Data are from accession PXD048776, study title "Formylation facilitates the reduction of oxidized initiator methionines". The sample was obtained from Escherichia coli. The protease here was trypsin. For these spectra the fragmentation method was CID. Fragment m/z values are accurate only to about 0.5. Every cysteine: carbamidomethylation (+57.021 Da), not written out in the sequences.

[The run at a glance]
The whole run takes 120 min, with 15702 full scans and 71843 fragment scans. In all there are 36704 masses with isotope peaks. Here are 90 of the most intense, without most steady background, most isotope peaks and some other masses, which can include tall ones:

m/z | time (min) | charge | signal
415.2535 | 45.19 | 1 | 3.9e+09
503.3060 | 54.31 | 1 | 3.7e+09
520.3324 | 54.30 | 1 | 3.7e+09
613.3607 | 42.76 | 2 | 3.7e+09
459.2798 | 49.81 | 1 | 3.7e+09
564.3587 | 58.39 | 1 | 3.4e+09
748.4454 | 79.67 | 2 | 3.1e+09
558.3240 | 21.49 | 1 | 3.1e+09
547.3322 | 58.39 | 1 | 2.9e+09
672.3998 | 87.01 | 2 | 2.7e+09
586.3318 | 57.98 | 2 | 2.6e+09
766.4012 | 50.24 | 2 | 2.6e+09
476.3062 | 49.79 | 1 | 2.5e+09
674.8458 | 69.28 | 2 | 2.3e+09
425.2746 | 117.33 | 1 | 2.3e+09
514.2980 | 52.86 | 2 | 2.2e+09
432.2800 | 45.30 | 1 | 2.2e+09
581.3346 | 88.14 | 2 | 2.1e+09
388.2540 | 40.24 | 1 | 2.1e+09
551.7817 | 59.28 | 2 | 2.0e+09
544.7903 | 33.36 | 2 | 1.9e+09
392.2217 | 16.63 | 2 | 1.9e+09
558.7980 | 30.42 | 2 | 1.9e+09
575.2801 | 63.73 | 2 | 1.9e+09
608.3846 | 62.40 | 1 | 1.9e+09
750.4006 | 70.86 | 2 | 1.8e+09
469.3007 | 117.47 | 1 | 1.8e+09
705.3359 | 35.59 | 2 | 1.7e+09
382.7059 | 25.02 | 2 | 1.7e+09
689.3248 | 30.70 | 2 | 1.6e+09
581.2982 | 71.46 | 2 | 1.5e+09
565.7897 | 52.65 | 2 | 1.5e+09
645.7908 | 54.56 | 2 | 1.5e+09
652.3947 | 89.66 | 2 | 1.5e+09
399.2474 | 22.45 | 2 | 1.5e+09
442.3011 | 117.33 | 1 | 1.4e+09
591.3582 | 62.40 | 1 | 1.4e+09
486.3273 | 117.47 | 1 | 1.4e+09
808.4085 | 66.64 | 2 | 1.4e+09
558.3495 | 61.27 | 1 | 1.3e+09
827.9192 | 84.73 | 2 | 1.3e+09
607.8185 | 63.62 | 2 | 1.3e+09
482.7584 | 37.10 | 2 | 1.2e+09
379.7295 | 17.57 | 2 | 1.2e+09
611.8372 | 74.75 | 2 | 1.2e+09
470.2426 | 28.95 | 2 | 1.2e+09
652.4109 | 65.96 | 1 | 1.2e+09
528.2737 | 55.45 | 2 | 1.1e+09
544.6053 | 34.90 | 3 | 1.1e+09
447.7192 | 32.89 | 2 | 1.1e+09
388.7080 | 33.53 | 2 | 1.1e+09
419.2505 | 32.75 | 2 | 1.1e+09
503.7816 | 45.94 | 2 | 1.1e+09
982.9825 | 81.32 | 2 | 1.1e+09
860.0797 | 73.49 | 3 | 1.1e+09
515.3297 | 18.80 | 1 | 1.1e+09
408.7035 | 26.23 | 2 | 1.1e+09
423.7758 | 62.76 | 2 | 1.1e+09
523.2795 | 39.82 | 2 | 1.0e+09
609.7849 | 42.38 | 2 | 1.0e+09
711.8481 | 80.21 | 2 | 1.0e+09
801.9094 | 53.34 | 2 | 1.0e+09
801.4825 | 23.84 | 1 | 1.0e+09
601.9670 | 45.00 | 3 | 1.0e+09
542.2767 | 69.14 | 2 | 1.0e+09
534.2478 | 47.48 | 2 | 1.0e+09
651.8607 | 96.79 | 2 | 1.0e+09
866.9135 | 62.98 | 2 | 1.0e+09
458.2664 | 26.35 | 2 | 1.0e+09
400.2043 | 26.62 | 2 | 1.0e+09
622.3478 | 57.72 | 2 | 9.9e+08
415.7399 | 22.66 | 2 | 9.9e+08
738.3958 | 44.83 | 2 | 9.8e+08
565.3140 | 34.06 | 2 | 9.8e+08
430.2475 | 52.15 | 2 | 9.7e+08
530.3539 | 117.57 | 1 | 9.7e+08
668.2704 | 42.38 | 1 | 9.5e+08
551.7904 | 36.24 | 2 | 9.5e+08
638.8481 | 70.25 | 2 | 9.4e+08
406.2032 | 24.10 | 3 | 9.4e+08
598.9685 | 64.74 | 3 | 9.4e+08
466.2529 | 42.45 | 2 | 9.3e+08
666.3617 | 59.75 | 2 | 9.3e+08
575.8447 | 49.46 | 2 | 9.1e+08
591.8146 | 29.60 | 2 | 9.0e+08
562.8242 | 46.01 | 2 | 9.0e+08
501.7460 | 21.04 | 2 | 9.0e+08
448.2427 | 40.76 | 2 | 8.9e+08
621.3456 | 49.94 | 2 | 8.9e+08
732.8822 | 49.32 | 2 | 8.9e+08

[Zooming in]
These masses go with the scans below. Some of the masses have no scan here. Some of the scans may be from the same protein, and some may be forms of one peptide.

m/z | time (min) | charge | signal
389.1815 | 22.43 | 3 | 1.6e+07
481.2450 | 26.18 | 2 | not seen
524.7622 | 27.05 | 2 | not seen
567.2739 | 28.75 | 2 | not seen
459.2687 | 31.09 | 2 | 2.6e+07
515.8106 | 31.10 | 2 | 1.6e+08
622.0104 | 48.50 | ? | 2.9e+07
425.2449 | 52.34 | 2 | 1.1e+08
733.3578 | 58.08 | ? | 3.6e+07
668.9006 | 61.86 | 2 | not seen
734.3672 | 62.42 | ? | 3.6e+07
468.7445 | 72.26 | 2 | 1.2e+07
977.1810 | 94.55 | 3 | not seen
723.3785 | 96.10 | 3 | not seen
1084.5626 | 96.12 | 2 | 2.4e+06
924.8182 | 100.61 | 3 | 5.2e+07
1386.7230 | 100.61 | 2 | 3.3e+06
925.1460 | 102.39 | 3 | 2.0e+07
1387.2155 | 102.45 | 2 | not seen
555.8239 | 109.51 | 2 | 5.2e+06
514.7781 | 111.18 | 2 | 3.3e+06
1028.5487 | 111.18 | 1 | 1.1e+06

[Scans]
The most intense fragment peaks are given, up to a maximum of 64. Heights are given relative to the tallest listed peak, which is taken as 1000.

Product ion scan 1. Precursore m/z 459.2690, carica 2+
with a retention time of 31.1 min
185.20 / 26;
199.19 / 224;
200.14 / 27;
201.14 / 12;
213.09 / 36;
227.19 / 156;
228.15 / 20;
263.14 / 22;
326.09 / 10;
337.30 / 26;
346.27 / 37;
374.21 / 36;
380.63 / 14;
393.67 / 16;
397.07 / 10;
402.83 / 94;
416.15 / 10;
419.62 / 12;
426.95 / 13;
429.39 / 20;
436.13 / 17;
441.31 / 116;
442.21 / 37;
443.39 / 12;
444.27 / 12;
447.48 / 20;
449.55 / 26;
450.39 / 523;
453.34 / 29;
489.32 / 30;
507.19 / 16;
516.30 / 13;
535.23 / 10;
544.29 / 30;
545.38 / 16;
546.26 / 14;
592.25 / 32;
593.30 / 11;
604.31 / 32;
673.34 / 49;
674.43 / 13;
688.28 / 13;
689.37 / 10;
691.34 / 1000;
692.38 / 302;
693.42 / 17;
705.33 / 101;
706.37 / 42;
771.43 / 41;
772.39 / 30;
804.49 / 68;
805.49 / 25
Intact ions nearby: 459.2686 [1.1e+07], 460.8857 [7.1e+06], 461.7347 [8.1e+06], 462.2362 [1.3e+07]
Candidates, best first:
#1 ILSDDKVK (prob. 99%)
Peak labels:
199.19  a2
227.19  b2
346.27  y6(2+)
374.21  y3
402.83  y7(2+)
450.39  prec-H2O(2+)
489.32  y4
544.29  b5
604.31  y5
673.34  y6-H2O
691.34  y6
692.38  y6 13C
771.43  b7
804.49  y7
805.49  y7 13C

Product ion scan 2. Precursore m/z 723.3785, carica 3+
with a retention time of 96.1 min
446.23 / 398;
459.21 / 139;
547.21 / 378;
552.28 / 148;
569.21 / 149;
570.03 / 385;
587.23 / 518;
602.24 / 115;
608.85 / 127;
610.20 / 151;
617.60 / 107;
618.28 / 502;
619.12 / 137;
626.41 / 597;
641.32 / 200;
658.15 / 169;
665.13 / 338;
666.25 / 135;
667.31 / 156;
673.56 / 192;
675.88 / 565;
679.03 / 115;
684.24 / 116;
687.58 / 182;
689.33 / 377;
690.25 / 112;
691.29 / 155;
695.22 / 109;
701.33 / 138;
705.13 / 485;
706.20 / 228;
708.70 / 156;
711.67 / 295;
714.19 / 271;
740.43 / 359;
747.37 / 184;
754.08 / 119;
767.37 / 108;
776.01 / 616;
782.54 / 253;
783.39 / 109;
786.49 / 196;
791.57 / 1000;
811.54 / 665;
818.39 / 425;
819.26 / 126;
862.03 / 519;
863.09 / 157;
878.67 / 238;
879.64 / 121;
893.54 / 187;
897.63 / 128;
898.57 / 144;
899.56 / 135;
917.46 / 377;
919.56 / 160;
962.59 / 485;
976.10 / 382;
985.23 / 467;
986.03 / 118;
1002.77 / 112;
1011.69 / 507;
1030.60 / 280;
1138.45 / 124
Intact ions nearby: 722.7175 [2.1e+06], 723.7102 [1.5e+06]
Candidates, best first:
#1 TDANGQPVNQILVEAATDIAK (prob. 99%)
Peak labels:
446.23  y4
459.21  b5 or y9(2+)
547.21  y5
569.21  b6-H2O
570.03  b11(2+)
587.23  b6
618.28  y6
619.12  y6 13C
626.41  b12(2+)
675.88  b13(2+)
684.24  b7
689.33  y7
690.25  y7 13C
740.43  b14(2+)
776.01  b15(2+)
791.57  y15(2+)
811.54  b16(2+)
818.39  y8
819.26  y8 13C
862.03  b17(2+)
917.46  y9
919.56  b18(2+)
976.10  b19(2+)
1011.69  b20(2+)
1030.60  y10
1138.45  b11

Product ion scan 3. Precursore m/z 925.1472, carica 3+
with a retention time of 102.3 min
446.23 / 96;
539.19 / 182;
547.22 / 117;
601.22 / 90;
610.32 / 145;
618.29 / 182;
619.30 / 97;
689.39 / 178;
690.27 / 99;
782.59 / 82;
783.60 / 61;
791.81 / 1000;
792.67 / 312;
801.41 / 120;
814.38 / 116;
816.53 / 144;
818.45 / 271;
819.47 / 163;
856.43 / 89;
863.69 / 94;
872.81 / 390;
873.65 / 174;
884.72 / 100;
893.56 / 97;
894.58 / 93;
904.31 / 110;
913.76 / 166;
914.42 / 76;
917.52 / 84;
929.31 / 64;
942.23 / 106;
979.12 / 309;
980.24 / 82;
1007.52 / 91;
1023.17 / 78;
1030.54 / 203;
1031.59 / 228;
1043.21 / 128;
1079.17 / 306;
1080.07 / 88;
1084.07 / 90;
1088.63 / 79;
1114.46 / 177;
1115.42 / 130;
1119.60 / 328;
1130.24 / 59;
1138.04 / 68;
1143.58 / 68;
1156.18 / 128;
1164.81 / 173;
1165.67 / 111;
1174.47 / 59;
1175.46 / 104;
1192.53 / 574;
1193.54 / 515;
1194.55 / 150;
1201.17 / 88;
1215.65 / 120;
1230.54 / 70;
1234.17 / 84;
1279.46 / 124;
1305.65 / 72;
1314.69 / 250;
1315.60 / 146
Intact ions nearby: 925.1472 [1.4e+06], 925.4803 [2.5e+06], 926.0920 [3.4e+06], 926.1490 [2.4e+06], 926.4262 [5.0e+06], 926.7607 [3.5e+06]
Compared with scan 2, the neutral mass is about 605.31 Da heavier. Shared peaks include scan 2's y4, y5, y6, y7, y8, y9, y10 and y15(2+). Shifted by that mass, divided by the ion's charge: that scan's b6 to 1192.53 (b11 here), b11(2+) to 872.81 (b16(2+) here), b14(2+) to 1043.21 (b19(2+) here), b17(2+) to 1164.81 (b22(2+) here).
Candidates, best first:
#1 LVTYQTDAN(+0.98)GQPVNQILVEAATDIAK (prob. 70%)
#2 LVTYQ(+0.98)TDANGQPVNQILVEAATDIAK (prob. 15%)
Peak labels, assuming the first:
446.23  y4
547.22  y5
618.29  y6
619.30  y6 13C
689.39  y7
690.27  y7 13C
782.59  y15-H2O(2+)
791.81  y15(2+)
801.41  y8-NH3
818.45  y8
819.47  y8 13C
872.81  b16(2+)
917.52  y9
1007.52  b9
1030.54  y10
1043.21  b19(2+)
1143.58  y11
1164.81  b22(2+)
1174.47  b11-H2O
1175.46  b11-NH3
1192.53  b11
1193.54  b11 13C
1230.54  y23(2+)

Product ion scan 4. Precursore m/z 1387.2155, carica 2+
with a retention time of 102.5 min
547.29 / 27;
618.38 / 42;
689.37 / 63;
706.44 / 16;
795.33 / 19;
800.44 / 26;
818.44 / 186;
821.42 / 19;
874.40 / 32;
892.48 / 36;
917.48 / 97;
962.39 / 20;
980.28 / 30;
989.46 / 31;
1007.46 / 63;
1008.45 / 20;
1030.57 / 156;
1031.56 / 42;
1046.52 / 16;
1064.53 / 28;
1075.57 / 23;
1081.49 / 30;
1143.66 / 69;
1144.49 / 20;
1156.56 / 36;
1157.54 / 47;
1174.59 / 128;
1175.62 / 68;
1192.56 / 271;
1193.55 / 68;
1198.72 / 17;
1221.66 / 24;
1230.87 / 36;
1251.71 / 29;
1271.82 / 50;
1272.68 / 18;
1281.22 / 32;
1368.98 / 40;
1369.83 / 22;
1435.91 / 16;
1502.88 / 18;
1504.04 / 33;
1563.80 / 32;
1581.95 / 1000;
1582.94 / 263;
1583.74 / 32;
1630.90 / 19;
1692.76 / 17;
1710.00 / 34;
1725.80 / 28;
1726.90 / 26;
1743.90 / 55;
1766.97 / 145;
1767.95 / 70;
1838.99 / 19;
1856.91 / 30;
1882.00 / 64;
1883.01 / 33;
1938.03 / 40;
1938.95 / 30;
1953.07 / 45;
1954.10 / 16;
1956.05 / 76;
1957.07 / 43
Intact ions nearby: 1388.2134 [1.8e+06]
Compared with scan 2, this peptide measures about 605.30 Da heavier. Recurring here: scan 2's y5, y6, y8, y9 and y10. Shifted by that mass: that scan's b6 to 1192.56 (b11 here), b11 to 1743.90 (b16 here).
Candidates, best first:
#1 LVTYQTDAN(+0.98)GQPVNQILVEAATDIAK (prob. 99%)
Peak labels:
547.29  y5
618.38  y6
706.44  b6
800.44  y8-H2O
818.44  y8
821.42  b7
874.40  b8-H2O
892.48  b8
917.48  y9
989.46  b9-H2O
1007.46  b9
1008.45  b9 13C
1030.57  y10
1031.56  y10 13C
1046.52  b10-H2O
1064.53  b10
1143.66  y11
1144.49  y11 13C
1174.59  b11-H2O
1192.56  b11
1193.55  b11 13C
1221.66  y23-H2O(2+)
1230.87  y23(2+)
1271.82  y12
1281.22  y24(2+)
1563.80  y15-H2O
1581.95  y15
1582.94  y15 13C
1710.00  y16
1725.80  b16-H2O
1743.90  b16
1766.97  y17
1767.95  y17 13C
1838.99  b17-H2O
1856.91  b17
1882.00  y18
1883.01  y18 13C
1938.03  b18-H2O
1953.07  y19
1954.10  y19 13C
1956.05  b18
1957.07  b18 13C

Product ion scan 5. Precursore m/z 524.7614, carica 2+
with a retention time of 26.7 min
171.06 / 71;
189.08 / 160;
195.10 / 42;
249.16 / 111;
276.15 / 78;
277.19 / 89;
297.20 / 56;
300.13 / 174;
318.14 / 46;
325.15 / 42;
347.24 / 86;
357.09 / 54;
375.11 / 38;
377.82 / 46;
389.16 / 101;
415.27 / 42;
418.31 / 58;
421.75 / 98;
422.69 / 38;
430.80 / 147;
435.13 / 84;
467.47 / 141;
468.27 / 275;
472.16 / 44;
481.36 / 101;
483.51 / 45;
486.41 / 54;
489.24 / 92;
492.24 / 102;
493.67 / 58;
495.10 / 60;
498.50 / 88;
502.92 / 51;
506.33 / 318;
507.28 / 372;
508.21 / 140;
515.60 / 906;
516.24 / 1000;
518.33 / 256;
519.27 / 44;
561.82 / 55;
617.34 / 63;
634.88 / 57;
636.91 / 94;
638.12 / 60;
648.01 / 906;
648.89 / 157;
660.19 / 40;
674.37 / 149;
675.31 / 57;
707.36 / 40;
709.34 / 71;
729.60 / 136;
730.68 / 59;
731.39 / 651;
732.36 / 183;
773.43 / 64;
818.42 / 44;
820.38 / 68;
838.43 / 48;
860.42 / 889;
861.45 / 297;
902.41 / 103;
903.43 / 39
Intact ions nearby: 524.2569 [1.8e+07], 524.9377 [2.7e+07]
Candidates, best first:
#1 STEGGVEIEK (prob. 99%)
Peak labels:
171.06  b2-H2O
189.08  b2
276.15  y2
300.13  b3-H2O
318.14  b3
347.24  a4
357.09  b4-H2O
375.11  b4
389.16  y3
421.75  y8-H2O(2+)
430.80  y8(2+)
481.36  y9(2+)
516.24  prec-H2O(2+)
518.33  y4
519.27  y4 13C
617.34  y5
660.19  b7
674.37  y6
675.31  y6 13C
731.39  y7
732.36  y7 13C
773.43  b8
860.42  y8
861.45  y8 13C
902.41  b9
903.43  b9 13C

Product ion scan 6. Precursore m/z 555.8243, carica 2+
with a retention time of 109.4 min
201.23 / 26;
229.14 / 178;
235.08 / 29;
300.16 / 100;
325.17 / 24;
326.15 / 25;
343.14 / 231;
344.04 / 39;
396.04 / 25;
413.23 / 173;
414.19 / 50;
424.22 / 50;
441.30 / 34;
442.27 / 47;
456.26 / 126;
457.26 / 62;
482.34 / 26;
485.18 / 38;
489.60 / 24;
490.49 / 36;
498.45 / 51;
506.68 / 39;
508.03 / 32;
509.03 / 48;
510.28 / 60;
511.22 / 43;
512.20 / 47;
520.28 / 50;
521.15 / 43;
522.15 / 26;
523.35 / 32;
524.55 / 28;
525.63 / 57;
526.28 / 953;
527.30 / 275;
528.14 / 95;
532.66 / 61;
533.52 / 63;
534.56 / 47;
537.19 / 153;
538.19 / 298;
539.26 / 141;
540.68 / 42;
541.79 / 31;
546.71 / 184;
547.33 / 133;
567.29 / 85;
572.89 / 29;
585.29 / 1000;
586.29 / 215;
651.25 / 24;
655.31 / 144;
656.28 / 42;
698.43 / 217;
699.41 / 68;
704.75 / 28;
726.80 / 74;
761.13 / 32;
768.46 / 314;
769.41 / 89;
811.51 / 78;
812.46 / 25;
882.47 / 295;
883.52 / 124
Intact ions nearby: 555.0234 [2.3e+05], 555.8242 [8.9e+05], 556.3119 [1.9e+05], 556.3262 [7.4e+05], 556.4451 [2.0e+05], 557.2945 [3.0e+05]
Candidates, best first:
#1 DLALIEINPL (prob. 99%)
Peak labels:
229.14  y2 or b2
300.16  b3
325.17  y3-H2O
326.15  y3-NH3
343.14  y3
413.23  b4
414.19  b4 13C
456.26  y4
526.28  b5
527.30  b5 13C
546.71  prec-H2O(2+)
567.29  y5-H2O
585.29  y5
586.29  y5 13C
655.31  b6
656.28  b6 13C
698.43  y6
699.41  y6 13C
768.46  b7
769.41  b7 13C
811.51  y7
812.46  y7 13C
882.47  y8 or b8

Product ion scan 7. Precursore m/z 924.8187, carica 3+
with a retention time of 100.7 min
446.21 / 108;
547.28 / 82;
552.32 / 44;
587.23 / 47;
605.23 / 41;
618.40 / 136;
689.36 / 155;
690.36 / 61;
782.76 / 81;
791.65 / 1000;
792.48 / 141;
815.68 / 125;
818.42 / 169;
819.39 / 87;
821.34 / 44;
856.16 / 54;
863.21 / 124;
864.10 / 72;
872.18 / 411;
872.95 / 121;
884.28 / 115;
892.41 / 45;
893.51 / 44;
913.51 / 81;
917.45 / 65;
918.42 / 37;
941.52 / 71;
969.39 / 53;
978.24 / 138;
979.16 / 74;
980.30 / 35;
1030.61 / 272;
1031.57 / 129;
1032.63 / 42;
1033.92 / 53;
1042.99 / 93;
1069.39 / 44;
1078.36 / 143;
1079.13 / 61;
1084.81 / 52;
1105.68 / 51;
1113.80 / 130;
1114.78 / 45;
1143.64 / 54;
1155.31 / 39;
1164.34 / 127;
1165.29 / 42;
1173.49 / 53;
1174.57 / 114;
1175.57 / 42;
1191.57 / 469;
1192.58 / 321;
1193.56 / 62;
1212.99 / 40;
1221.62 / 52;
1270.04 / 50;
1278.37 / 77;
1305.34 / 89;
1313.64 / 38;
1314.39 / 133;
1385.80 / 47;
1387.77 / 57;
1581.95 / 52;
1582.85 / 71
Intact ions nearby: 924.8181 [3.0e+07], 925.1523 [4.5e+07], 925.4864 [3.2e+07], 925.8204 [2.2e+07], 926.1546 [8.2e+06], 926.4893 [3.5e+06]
Against scan 4, the neutral mass is about 0.98 Da lighter. Shared peaks include scan 4's b8, y5, y6, y8, y9, y10, y11 and y15.
Candidates, best first:
#1 LVTYQTDANGQPVNQILVEAATDIAK (prob. 99%)
Peak labels:
446.21  y4
547.28  y5
605.23  b5
618.40  y6
689.36  y7
690.36  y7 13C
791.65  y15(2+)
815.68  b15(2+)
818.42  y8
819.39  y8 13C
821.34  b7
863.21  b16-H2O(2+)
872.18  b16(2+)
884.28  y17(2+)
892.41  b8
917.45  y9
918.42  y9 13C
978.24  b18(2+)
1030.61  y10
1031.57  y10 13C
1042.99  b19(2+)
1078.36  b20(2+)
1084.81  y21(2+)
1113.80  b21(2+)
1143.64  y11
1164.34  b22(2+)
1173.49  b11-H2O
1174.57  b11-NH3
1175.57  b11-NH3 13C
1191.57  b11
1192.58  b11 13C
1278.37  b24(2+)
1313.64  b25(2+)
1385.80  y13
1387.77  b13
1581.95  y15

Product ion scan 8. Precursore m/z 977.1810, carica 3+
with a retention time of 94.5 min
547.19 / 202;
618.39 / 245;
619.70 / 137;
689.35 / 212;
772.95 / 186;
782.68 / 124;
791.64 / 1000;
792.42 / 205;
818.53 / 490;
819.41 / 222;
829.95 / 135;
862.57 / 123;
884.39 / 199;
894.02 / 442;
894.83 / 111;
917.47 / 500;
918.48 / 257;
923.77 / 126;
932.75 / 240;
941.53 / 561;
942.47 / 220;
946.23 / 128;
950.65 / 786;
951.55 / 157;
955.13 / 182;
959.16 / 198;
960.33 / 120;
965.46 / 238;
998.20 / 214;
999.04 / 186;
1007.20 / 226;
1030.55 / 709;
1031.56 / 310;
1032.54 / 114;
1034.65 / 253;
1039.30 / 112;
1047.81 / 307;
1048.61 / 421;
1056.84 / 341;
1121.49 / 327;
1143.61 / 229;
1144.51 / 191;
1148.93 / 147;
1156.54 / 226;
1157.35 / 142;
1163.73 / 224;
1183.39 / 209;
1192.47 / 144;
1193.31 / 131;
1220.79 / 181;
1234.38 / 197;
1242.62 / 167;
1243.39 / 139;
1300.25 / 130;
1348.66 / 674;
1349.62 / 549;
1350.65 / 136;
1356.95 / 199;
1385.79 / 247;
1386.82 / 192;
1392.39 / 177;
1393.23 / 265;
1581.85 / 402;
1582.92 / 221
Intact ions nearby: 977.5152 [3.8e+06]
Compared with scan 4, the neutral mass is about 156.10 Da heavier. The peaks in common include that scan's y5, y6, y8, y9, y10, y11 and y15. Moved by the same mass: that scan's b6 to 862.57 (b7 here), b8 to 1048.61 (b9 here), b11 to 1348.66 (b12 here).
Candidates, best first:
#1 RLVTYQTDAN(+0.98)GQPVNQILVEAATDIAK (prob. 90%)
Peak labels:
547.19  y5
618.39  y6
689.35  y7
772.95  b14(2+)
791.64  y15(2+)
818.53  y8
819.41  y8 13C
829.95  b15(2+)
862.57  b7
894.02  b16(2+)
917.47  y9
918.48  y9 13C
941.53  y18(2+)
950.65  b17(2+)
998.20  b18-H2O(2+)
1007.20  b18(2+)
1030.55  y10
1031.56  y10 13C
1034.65  y20(2+)
1047.81  b19-H2O(2+)
1048.61  b9
1056.84  b19(2+)
1121.49  b20(2+)
1143.61  y11
1144.51  y11 13C
1156.54  b21(2+)
1242.62  b23(2+)
1300.25  b24(2+)
1348.66  b12
1349.62  b12 13C
1356.95  b25(2+)
1385.79  y13
1386.82  y13 13C
1392.39  b26(2+)
1581.85  y15
1582.92  y15 13C

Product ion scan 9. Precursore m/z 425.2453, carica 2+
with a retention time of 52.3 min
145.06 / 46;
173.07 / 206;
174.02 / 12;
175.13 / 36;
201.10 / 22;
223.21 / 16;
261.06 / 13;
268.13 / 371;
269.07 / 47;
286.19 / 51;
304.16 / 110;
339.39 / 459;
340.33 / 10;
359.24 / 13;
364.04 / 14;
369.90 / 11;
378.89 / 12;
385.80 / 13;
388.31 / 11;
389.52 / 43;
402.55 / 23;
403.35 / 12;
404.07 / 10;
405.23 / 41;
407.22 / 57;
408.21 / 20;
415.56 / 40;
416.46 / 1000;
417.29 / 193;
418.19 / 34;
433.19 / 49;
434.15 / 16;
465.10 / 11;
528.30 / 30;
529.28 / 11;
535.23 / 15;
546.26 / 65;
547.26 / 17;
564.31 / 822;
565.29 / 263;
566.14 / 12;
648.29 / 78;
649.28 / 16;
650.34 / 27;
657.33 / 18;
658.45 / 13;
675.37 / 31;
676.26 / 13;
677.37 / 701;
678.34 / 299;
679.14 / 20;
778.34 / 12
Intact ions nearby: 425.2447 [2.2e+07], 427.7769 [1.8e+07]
Candidates, best first:
#1 ATIFLER (prob. 99%)
Peak labels:
145.06  a2
173.07  b2
175.13  y1
268.13  b3-H2O
304.16  y2
339.39  y5(2+)
405.23  a4
416.46  prec-H2O(2+)
417.29  y3
418.19  y3 13C
433.19  b4
434.15  b4 13C
528.30  b5-H2O
529.28  b5-H2O 13C
564.31  y4
565.29  y4 13C
675.37  b6
676.26  b6 13C
677.37  y5
678.34  y5 13C

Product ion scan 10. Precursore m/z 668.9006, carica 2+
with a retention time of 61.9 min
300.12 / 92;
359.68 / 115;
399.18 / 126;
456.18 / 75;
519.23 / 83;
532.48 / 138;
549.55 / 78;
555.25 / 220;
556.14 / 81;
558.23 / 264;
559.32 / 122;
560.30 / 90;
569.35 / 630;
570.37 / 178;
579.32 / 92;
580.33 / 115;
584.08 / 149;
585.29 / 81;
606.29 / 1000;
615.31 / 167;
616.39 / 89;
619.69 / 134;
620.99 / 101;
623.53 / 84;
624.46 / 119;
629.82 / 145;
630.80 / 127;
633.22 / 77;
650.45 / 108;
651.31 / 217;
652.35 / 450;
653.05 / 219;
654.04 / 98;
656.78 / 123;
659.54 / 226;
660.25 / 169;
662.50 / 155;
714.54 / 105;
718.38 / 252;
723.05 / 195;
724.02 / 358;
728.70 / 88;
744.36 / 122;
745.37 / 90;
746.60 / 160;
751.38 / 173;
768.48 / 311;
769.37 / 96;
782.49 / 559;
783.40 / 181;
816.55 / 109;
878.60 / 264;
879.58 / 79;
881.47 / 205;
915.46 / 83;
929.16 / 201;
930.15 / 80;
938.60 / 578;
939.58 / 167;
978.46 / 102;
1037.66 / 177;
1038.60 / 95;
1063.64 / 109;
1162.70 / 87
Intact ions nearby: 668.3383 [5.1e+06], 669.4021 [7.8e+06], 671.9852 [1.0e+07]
Candidates, best first:
#1 VAEVGVNVPVVVR (prob. 99%)
Peak labels:
300.12  b3
399.18  b4
456.18  b5
555.25  b6
556.14  b6 13C
569.35  y5
570.37  y5 13C
584.08  y11(2+)
651.31  b7-H2O
652.35  b7-NH3
751.38  b8-NH3
768.48  b8
769.37  b8 13C
782.49  y7
783.40  y7 13C
881.47  y8
938.60  y9
939.58  y9 13C
1037.66  y10
1038.60  y10 13C
1063.64  b11
1162.70  b12

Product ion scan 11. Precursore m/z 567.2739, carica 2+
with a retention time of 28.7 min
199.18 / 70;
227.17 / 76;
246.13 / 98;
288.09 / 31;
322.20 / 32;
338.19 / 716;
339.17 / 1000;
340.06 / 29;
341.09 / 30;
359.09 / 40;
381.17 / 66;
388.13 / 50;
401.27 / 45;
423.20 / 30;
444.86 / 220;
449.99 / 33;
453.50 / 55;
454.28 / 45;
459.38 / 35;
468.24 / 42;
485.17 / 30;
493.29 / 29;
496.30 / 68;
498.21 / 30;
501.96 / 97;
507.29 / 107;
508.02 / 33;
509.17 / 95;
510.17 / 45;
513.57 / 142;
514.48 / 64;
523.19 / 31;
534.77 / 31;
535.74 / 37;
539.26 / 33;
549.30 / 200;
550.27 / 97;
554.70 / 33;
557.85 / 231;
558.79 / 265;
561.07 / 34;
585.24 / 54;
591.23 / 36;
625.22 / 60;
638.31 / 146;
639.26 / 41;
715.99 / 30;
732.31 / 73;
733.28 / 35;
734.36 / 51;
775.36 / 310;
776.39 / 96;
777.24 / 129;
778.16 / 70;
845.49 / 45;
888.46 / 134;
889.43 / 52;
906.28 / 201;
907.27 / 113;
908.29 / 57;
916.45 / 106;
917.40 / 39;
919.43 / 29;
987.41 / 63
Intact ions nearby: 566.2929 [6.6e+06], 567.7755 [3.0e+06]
Candidates, best first:
#1 MNLHEYQAK (prob. 99%)
Peak labels:
246.13  b2
341.09  b3-H2O
359.09  b3
444.86  y7(2+)
468.24  a4
496.30  b4
501.96  y8(2+)
509.17  y4
625.22  b5
638.31  y5
639.26  y5 13C
775.36  y6
776.39  y6 13C
888.46  y7
889.43  y7 13C
916.45  b7
917.40  b7 13C
987.41  b8

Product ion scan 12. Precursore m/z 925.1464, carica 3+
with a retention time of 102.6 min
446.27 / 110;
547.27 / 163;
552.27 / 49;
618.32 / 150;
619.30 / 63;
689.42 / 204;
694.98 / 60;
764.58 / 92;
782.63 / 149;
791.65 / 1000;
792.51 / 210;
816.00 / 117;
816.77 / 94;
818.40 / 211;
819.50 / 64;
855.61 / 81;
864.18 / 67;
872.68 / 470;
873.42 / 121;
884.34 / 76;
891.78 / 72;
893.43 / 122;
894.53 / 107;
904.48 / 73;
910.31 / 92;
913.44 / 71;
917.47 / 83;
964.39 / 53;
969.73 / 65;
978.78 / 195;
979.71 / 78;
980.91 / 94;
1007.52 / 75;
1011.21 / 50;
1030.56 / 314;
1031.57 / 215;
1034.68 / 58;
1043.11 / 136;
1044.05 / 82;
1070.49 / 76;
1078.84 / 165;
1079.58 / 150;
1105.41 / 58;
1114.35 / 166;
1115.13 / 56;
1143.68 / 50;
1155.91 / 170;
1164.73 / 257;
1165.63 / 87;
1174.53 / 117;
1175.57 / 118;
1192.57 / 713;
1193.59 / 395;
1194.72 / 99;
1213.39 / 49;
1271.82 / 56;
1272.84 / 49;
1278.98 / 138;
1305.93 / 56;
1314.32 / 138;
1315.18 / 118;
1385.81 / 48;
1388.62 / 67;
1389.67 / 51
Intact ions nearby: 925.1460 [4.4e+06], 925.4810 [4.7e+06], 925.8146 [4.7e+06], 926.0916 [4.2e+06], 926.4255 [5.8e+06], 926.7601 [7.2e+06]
Same neutral mass as scan 4, in a different charge state and at about the same time. The peaks in common include scan 4's b11, y5, y6, y8, y9, y10, y11 and y12.
Candidates, best first:
#1 LVTYQTDAN(+0.98)GQPVNQILVEAATDIAK (prob. 90%)
#2 LVTYQ(+0.98)TDANGQPVNQILVEAATDIAK (prob. 10%)
Peak labels, assuming the first:
446.27  y4
547.27  y5
618.32  y6
619.30  y6 13C
689.42  y7
694.98  b13(2+)
782.63  y15-H2O(2+)
791.65  y15(2+)
816.00  b15(2+)
818.40  y8
819.50  y8 13C
855.61  y16(2+)
872.68  b16(2+)
917.47  y9
978.78  b18(2+)
1007.52  b9
1030.56  y10
1031.57  y10 13C
1043.11  b19(2+)
1078.84  b20(2+)
1114.35  b21(2+)
1143.68  y11
1164.73  b22(2+)
1174.53  b11-H2O
1175.57  b11-NH3
1192.57  b11
1193.59  b11 13C
1271.82  y12
1272.84  y12 13C
1278.98  b24(2+)
1314.32  b25(2+)
1385.81  y13
1388.62  b13
1389.67  b13 13C

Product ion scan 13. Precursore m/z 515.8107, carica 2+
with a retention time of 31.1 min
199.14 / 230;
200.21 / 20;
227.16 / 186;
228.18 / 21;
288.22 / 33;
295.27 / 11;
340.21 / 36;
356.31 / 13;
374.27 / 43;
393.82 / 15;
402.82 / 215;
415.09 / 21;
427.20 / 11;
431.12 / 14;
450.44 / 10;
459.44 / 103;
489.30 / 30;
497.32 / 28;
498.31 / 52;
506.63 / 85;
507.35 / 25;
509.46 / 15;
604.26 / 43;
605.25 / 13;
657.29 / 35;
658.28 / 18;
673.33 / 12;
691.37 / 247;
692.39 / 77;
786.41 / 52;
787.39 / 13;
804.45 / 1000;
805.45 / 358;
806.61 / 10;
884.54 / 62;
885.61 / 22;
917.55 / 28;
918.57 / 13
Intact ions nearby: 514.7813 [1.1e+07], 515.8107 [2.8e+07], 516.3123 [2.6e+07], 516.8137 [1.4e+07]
Compared with scan 1, this peptide measures about 113.08 Da heavier. The two peak together, so the shorter may have broken off the longer in the ion source. The peaks in common include scan 1's b2, y3, y4, y5, y6, y7 and y7(2+). Shifted by that mass: that scan's b5 to 657.29 (b6 here), b7 to 884.54 (b8 here).
Candidates, best first:
#1 IILSDDKVK (prob. 99%)
Peak labels:
199.14  a2
227.16  b2
340.21  b3
356.31  y3-H2O
374.27  y3
402.82  y7(2+)
459.44  y8(2+)
489.30  y4
506.63  prec-H2O(2+)
604.26  y5
605.25  y5 13C
657.29  b6
658.28  b6 13C
673.33  y6-H2O
691.37  y6
692.39  y6 13C
786.41  y7-H2O
804.45  y7
805.45  y7 13C
884.54  b8
885.61  b8 13C
917.55  y8
918.57  y8 13C

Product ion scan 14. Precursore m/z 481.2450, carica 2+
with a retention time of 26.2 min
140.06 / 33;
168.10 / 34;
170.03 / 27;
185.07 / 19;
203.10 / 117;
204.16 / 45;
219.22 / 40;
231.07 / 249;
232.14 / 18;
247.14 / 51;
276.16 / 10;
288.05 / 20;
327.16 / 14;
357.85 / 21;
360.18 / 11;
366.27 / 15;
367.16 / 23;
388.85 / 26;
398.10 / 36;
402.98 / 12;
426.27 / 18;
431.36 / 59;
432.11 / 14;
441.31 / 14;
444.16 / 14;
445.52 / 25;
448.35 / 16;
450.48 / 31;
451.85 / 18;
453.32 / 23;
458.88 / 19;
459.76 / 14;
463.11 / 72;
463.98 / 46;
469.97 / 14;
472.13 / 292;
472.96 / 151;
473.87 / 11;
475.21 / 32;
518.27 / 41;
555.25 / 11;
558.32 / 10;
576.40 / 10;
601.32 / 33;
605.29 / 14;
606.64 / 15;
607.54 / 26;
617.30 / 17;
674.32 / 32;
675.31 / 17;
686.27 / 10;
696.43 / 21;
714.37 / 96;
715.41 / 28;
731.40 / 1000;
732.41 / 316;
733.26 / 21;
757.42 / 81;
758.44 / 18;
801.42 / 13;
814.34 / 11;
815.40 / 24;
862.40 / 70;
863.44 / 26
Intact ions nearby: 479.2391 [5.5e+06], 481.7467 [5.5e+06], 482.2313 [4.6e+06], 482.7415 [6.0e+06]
Relative to scan 5, this peptide measures about 87.03 Da lighter. Shared peaks include that scan's y4, y6 and y7. Moved by the same mass: scan 5's b3 to 231.07 (b2 here), b9 to 815.40 (b8 here).
Candidates, best first:
#1 TEGGVEIEK (prob. 99%)
Peak labels:
203.10  a2
231.07  b2
472.13  prec-H2O(2+)
518.27  y4
674.32  y6
675.31  y6 13C
714.37  y7-NH3
715.41  y7-NH3 13C
731.40  y7
732.41  y7 13C
815.40  b8

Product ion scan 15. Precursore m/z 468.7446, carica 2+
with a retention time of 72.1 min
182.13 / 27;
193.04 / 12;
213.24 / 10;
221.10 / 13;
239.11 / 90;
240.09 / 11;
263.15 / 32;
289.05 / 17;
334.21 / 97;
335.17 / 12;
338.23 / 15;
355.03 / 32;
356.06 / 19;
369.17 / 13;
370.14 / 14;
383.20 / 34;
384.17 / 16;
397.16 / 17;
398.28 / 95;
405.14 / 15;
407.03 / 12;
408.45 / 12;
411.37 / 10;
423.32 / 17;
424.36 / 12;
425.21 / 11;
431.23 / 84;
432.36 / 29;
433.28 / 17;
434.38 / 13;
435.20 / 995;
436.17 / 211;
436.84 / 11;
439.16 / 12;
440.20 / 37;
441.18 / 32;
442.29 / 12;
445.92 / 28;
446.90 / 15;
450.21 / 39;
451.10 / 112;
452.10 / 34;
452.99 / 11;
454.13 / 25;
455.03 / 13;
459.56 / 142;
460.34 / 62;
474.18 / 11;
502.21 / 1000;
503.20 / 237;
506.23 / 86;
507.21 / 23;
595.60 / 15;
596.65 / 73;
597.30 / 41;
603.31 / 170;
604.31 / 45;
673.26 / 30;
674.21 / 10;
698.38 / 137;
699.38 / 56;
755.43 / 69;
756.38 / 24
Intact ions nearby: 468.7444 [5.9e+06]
Candidates, best first:
#1 YGLPAPVGY (prob. 99%)
Peak labels:
182.13  y1
239.11  y2
334.21  b3
431.23  b4
432.36  b4 13C
435.20  y4
436.17  y4 13C
459.56  prec-H2O(2+)
502.21  b5
503.20  b5 13C
506.23  y5
507.21  y5 13C
603.31  y6
604.31  y6 13C
698.38  b7
699.38  b7 13C
755.43  b8
756.38  b8 13C

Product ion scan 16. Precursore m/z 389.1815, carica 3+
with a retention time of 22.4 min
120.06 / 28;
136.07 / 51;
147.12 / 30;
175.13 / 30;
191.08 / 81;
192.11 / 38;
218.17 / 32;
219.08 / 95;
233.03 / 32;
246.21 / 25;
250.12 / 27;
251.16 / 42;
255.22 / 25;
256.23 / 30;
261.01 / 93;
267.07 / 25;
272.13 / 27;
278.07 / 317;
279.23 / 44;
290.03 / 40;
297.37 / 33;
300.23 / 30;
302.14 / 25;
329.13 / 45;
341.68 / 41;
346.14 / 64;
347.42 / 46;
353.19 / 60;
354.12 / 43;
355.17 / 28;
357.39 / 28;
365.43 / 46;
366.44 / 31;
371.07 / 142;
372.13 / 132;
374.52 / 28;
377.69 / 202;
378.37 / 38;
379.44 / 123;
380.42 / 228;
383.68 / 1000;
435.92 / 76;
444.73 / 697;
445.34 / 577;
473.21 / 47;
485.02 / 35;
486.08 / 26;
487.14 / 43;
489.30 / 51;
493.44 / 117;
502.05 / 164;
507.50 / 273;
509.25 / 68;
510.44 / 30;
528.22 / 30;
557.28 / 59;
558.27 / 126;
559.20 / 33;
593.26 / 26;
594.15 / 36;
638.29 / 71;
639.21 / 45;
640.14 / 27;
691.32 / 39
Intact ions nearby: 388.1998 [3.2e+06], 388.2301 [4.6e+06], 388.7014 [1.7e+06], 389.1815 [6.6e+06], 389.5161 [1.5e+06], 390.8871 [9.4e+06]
Relative to scan 11, the neutral mass is about 31.99 Da heavier. Recurring here: scan 11's y4, y5, y7(2+) and y8(2+). Shifted by that mass: scan 11's b2 to 278.07, b4 to 528.22.
Candidates, best first:
#1 M(+31.99)NLHEYQAK (prob. 90%)
Peak labels:
147.12  y1
218.17  y2
261.01  b2-NH3
278.07  b2
346.14  y3
379.44  y6-H2O(2+)
444.73  y7(2+)
502.05  y8(2+)
509.25  y4
528.22  b4
638.29  y5

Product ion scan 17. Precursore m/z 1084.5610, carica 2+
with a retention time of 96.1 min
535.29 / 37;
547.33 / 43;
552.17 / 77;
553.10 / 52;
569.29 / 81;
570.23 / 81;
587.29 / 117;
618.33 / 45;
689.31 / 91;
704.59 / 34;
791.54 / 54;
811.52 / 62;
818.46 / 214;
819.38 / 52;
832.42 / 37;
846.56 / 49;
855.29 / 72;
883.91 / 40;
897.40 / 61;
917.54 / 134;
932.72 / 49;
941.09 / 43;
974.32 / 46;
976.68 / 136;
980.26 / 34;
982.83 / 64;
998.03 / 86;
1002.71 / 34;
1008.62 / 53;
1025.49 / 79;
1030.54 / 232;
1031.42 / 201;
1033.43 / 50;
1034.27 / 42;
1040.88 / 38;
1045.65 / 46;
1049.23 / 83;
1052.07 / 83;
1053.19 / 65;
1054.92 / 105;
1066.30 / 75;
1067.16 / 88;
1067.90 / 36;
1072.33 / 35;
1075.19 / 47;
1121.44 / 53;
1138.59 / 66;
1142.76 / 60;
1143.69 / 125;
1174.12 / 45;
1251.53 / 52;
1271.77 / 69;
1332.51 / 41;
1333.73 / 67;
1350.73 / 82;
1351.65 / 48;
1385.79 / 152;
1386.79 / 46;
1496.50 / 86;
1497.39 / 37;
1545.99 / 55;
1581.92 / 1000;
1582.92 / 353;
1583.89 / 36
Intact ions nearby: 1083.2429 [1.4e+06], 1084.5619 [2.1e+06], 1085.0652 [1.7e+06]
The same neutral mass as scan 2, in a different charge state and at about the same time. Recurring here: scan 2's b11, y5, y6, y7, y8, y9, y10 and y15(2+).
Candidates, best first:
#1 TDANGQPVNQILVEAATDIAK (prob. 99%)
Peak labels:
547.33  y5
569.29  b6-H2O
587.29  b6
618.33  y6
689.31  y7
791.54  y15(2+)
818.46  y8
819.38  y8 13C
897.40  b9
917.54  y9
941.09  y18(2+)
976.68  y19(2+)
1025.49  b10
1030.54  y10
1138.59  b11
1143.69  y11
1251.53  b12
1271.77  y12
1333.73  b13-NH3
1350.73  b13
1351.65  b13 13C
1385.79  y13
1386.79  y13 13C
1581.92  y15
1582.92  y15 13C

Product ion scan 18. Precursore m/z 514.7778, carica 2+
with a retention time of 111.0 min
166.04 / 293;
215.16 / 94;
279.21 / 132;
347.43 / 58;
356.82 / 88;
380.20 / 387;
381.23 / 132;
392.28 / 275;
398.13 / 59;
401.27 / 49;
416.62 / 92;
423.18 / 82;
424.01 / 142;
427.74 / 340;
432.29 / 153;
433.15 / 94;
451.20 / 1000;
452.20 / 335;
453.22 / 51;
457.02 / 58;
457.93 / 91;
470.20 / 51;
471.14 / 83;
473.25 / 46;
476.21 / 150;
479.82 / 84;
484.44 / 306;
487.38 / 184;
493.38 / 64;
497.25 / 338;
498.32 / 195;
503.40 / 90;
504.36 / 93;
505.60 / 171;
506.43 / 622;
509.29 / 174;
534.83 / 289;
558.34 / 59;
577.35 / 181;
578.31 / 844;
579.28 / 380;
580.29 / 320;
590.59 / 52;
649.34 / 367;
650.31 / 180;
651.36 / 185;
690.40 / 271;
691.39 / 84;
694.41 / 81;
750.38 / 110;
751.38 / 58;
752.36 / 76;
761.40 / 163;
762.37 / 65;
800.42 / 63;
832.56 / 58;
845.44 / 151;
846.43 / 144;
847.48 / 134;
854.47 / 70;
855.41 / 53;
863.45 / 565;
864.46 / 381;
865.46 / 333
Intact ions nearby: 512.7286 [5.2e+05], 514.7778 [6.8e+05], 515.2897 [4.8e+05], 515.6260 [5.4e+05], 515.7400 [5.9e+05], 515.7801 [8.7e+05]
Candidates, best first:
#1 IFM(+15.99)GLATIF (prob. 99%)
Peak labels:
166.04  y1
279.21  y2
380.20  y3 or a3
451.20  y4
452.20  y4 13C
578.31  b5
579.28  b5 13C
649.34  b6
650.31  b6 13C
750.38  b7
751.38  b7 13C
845.44  b8-H2O
863.45  b8
864.46  b8 13C

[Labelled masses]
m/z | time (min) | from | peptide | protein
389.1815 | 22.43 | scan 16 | M(+31.99)NLHEYQAK | sucC
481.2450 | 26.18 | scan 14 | TEGGVEIEK | sucC
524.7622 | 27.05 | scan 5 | STEGGVEIEK | sucC
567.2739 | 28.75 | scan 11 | MNLHEYQAK | sucC
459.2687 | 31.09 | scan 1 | ILSDDKVK | sucC
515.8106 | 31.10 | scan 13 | IILSDDKVK | sucC
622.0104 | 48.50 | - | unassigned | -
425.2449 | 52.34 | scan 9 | ATIFLER | sucC
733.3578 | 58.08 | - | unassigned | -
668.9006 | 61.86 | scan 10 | VAEVGVNVPVVVR | sucC
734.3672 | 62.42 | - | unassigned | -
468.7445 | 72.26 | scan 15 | YGLPAPVGY | sucC
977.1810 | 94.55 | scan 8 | RLVTYQTDAN(+0.98)GQPVNQILVEAATDIAK | sucC
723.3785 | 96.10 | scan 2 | TDANGQPVNQILVEAATDIAK | sucC
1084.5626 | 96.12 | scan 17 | TDANGQPVNQILVEAATDIAK | sucC
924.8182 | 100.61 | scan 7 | LVTYQTDANGQPVNQILVEAATDIAK | sucC
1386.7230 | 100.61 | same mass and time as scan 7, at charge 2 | LVTYQTDANGQPVNQILVEAATDIAK | sucC
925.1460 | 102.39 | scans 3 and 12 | LVTYQTDAN(+0.98)GQPVNQILVEAATDIAK (site uncertain) | sucC
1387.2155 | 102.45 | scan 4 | LVTYQTDAN(+0.98)GQPVNQILVEAATDIAK | sucC
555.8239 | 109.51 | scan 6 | DLALIEINPL | sucC
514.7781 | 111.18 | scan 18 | IFM(+15.99)GLATIF | sucC
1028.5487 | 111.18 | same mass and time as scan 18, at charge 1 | IFM(+15.99)GLATIF | sucC

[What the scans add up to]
- Scans 1, 2, 3, 4, 5, 6, 7, 8, 9, 10, 11, 12, 13, 14, 15, 16, 17 and 18: 13 peptides of Succinate--CoA ligase [ADP-forming] subunit beta (sucC, P0A838). These scans cover residues 1-9, 15-23, 80-106, 126-135, 180-201, 304-312 and 336-348 of its 388 residues.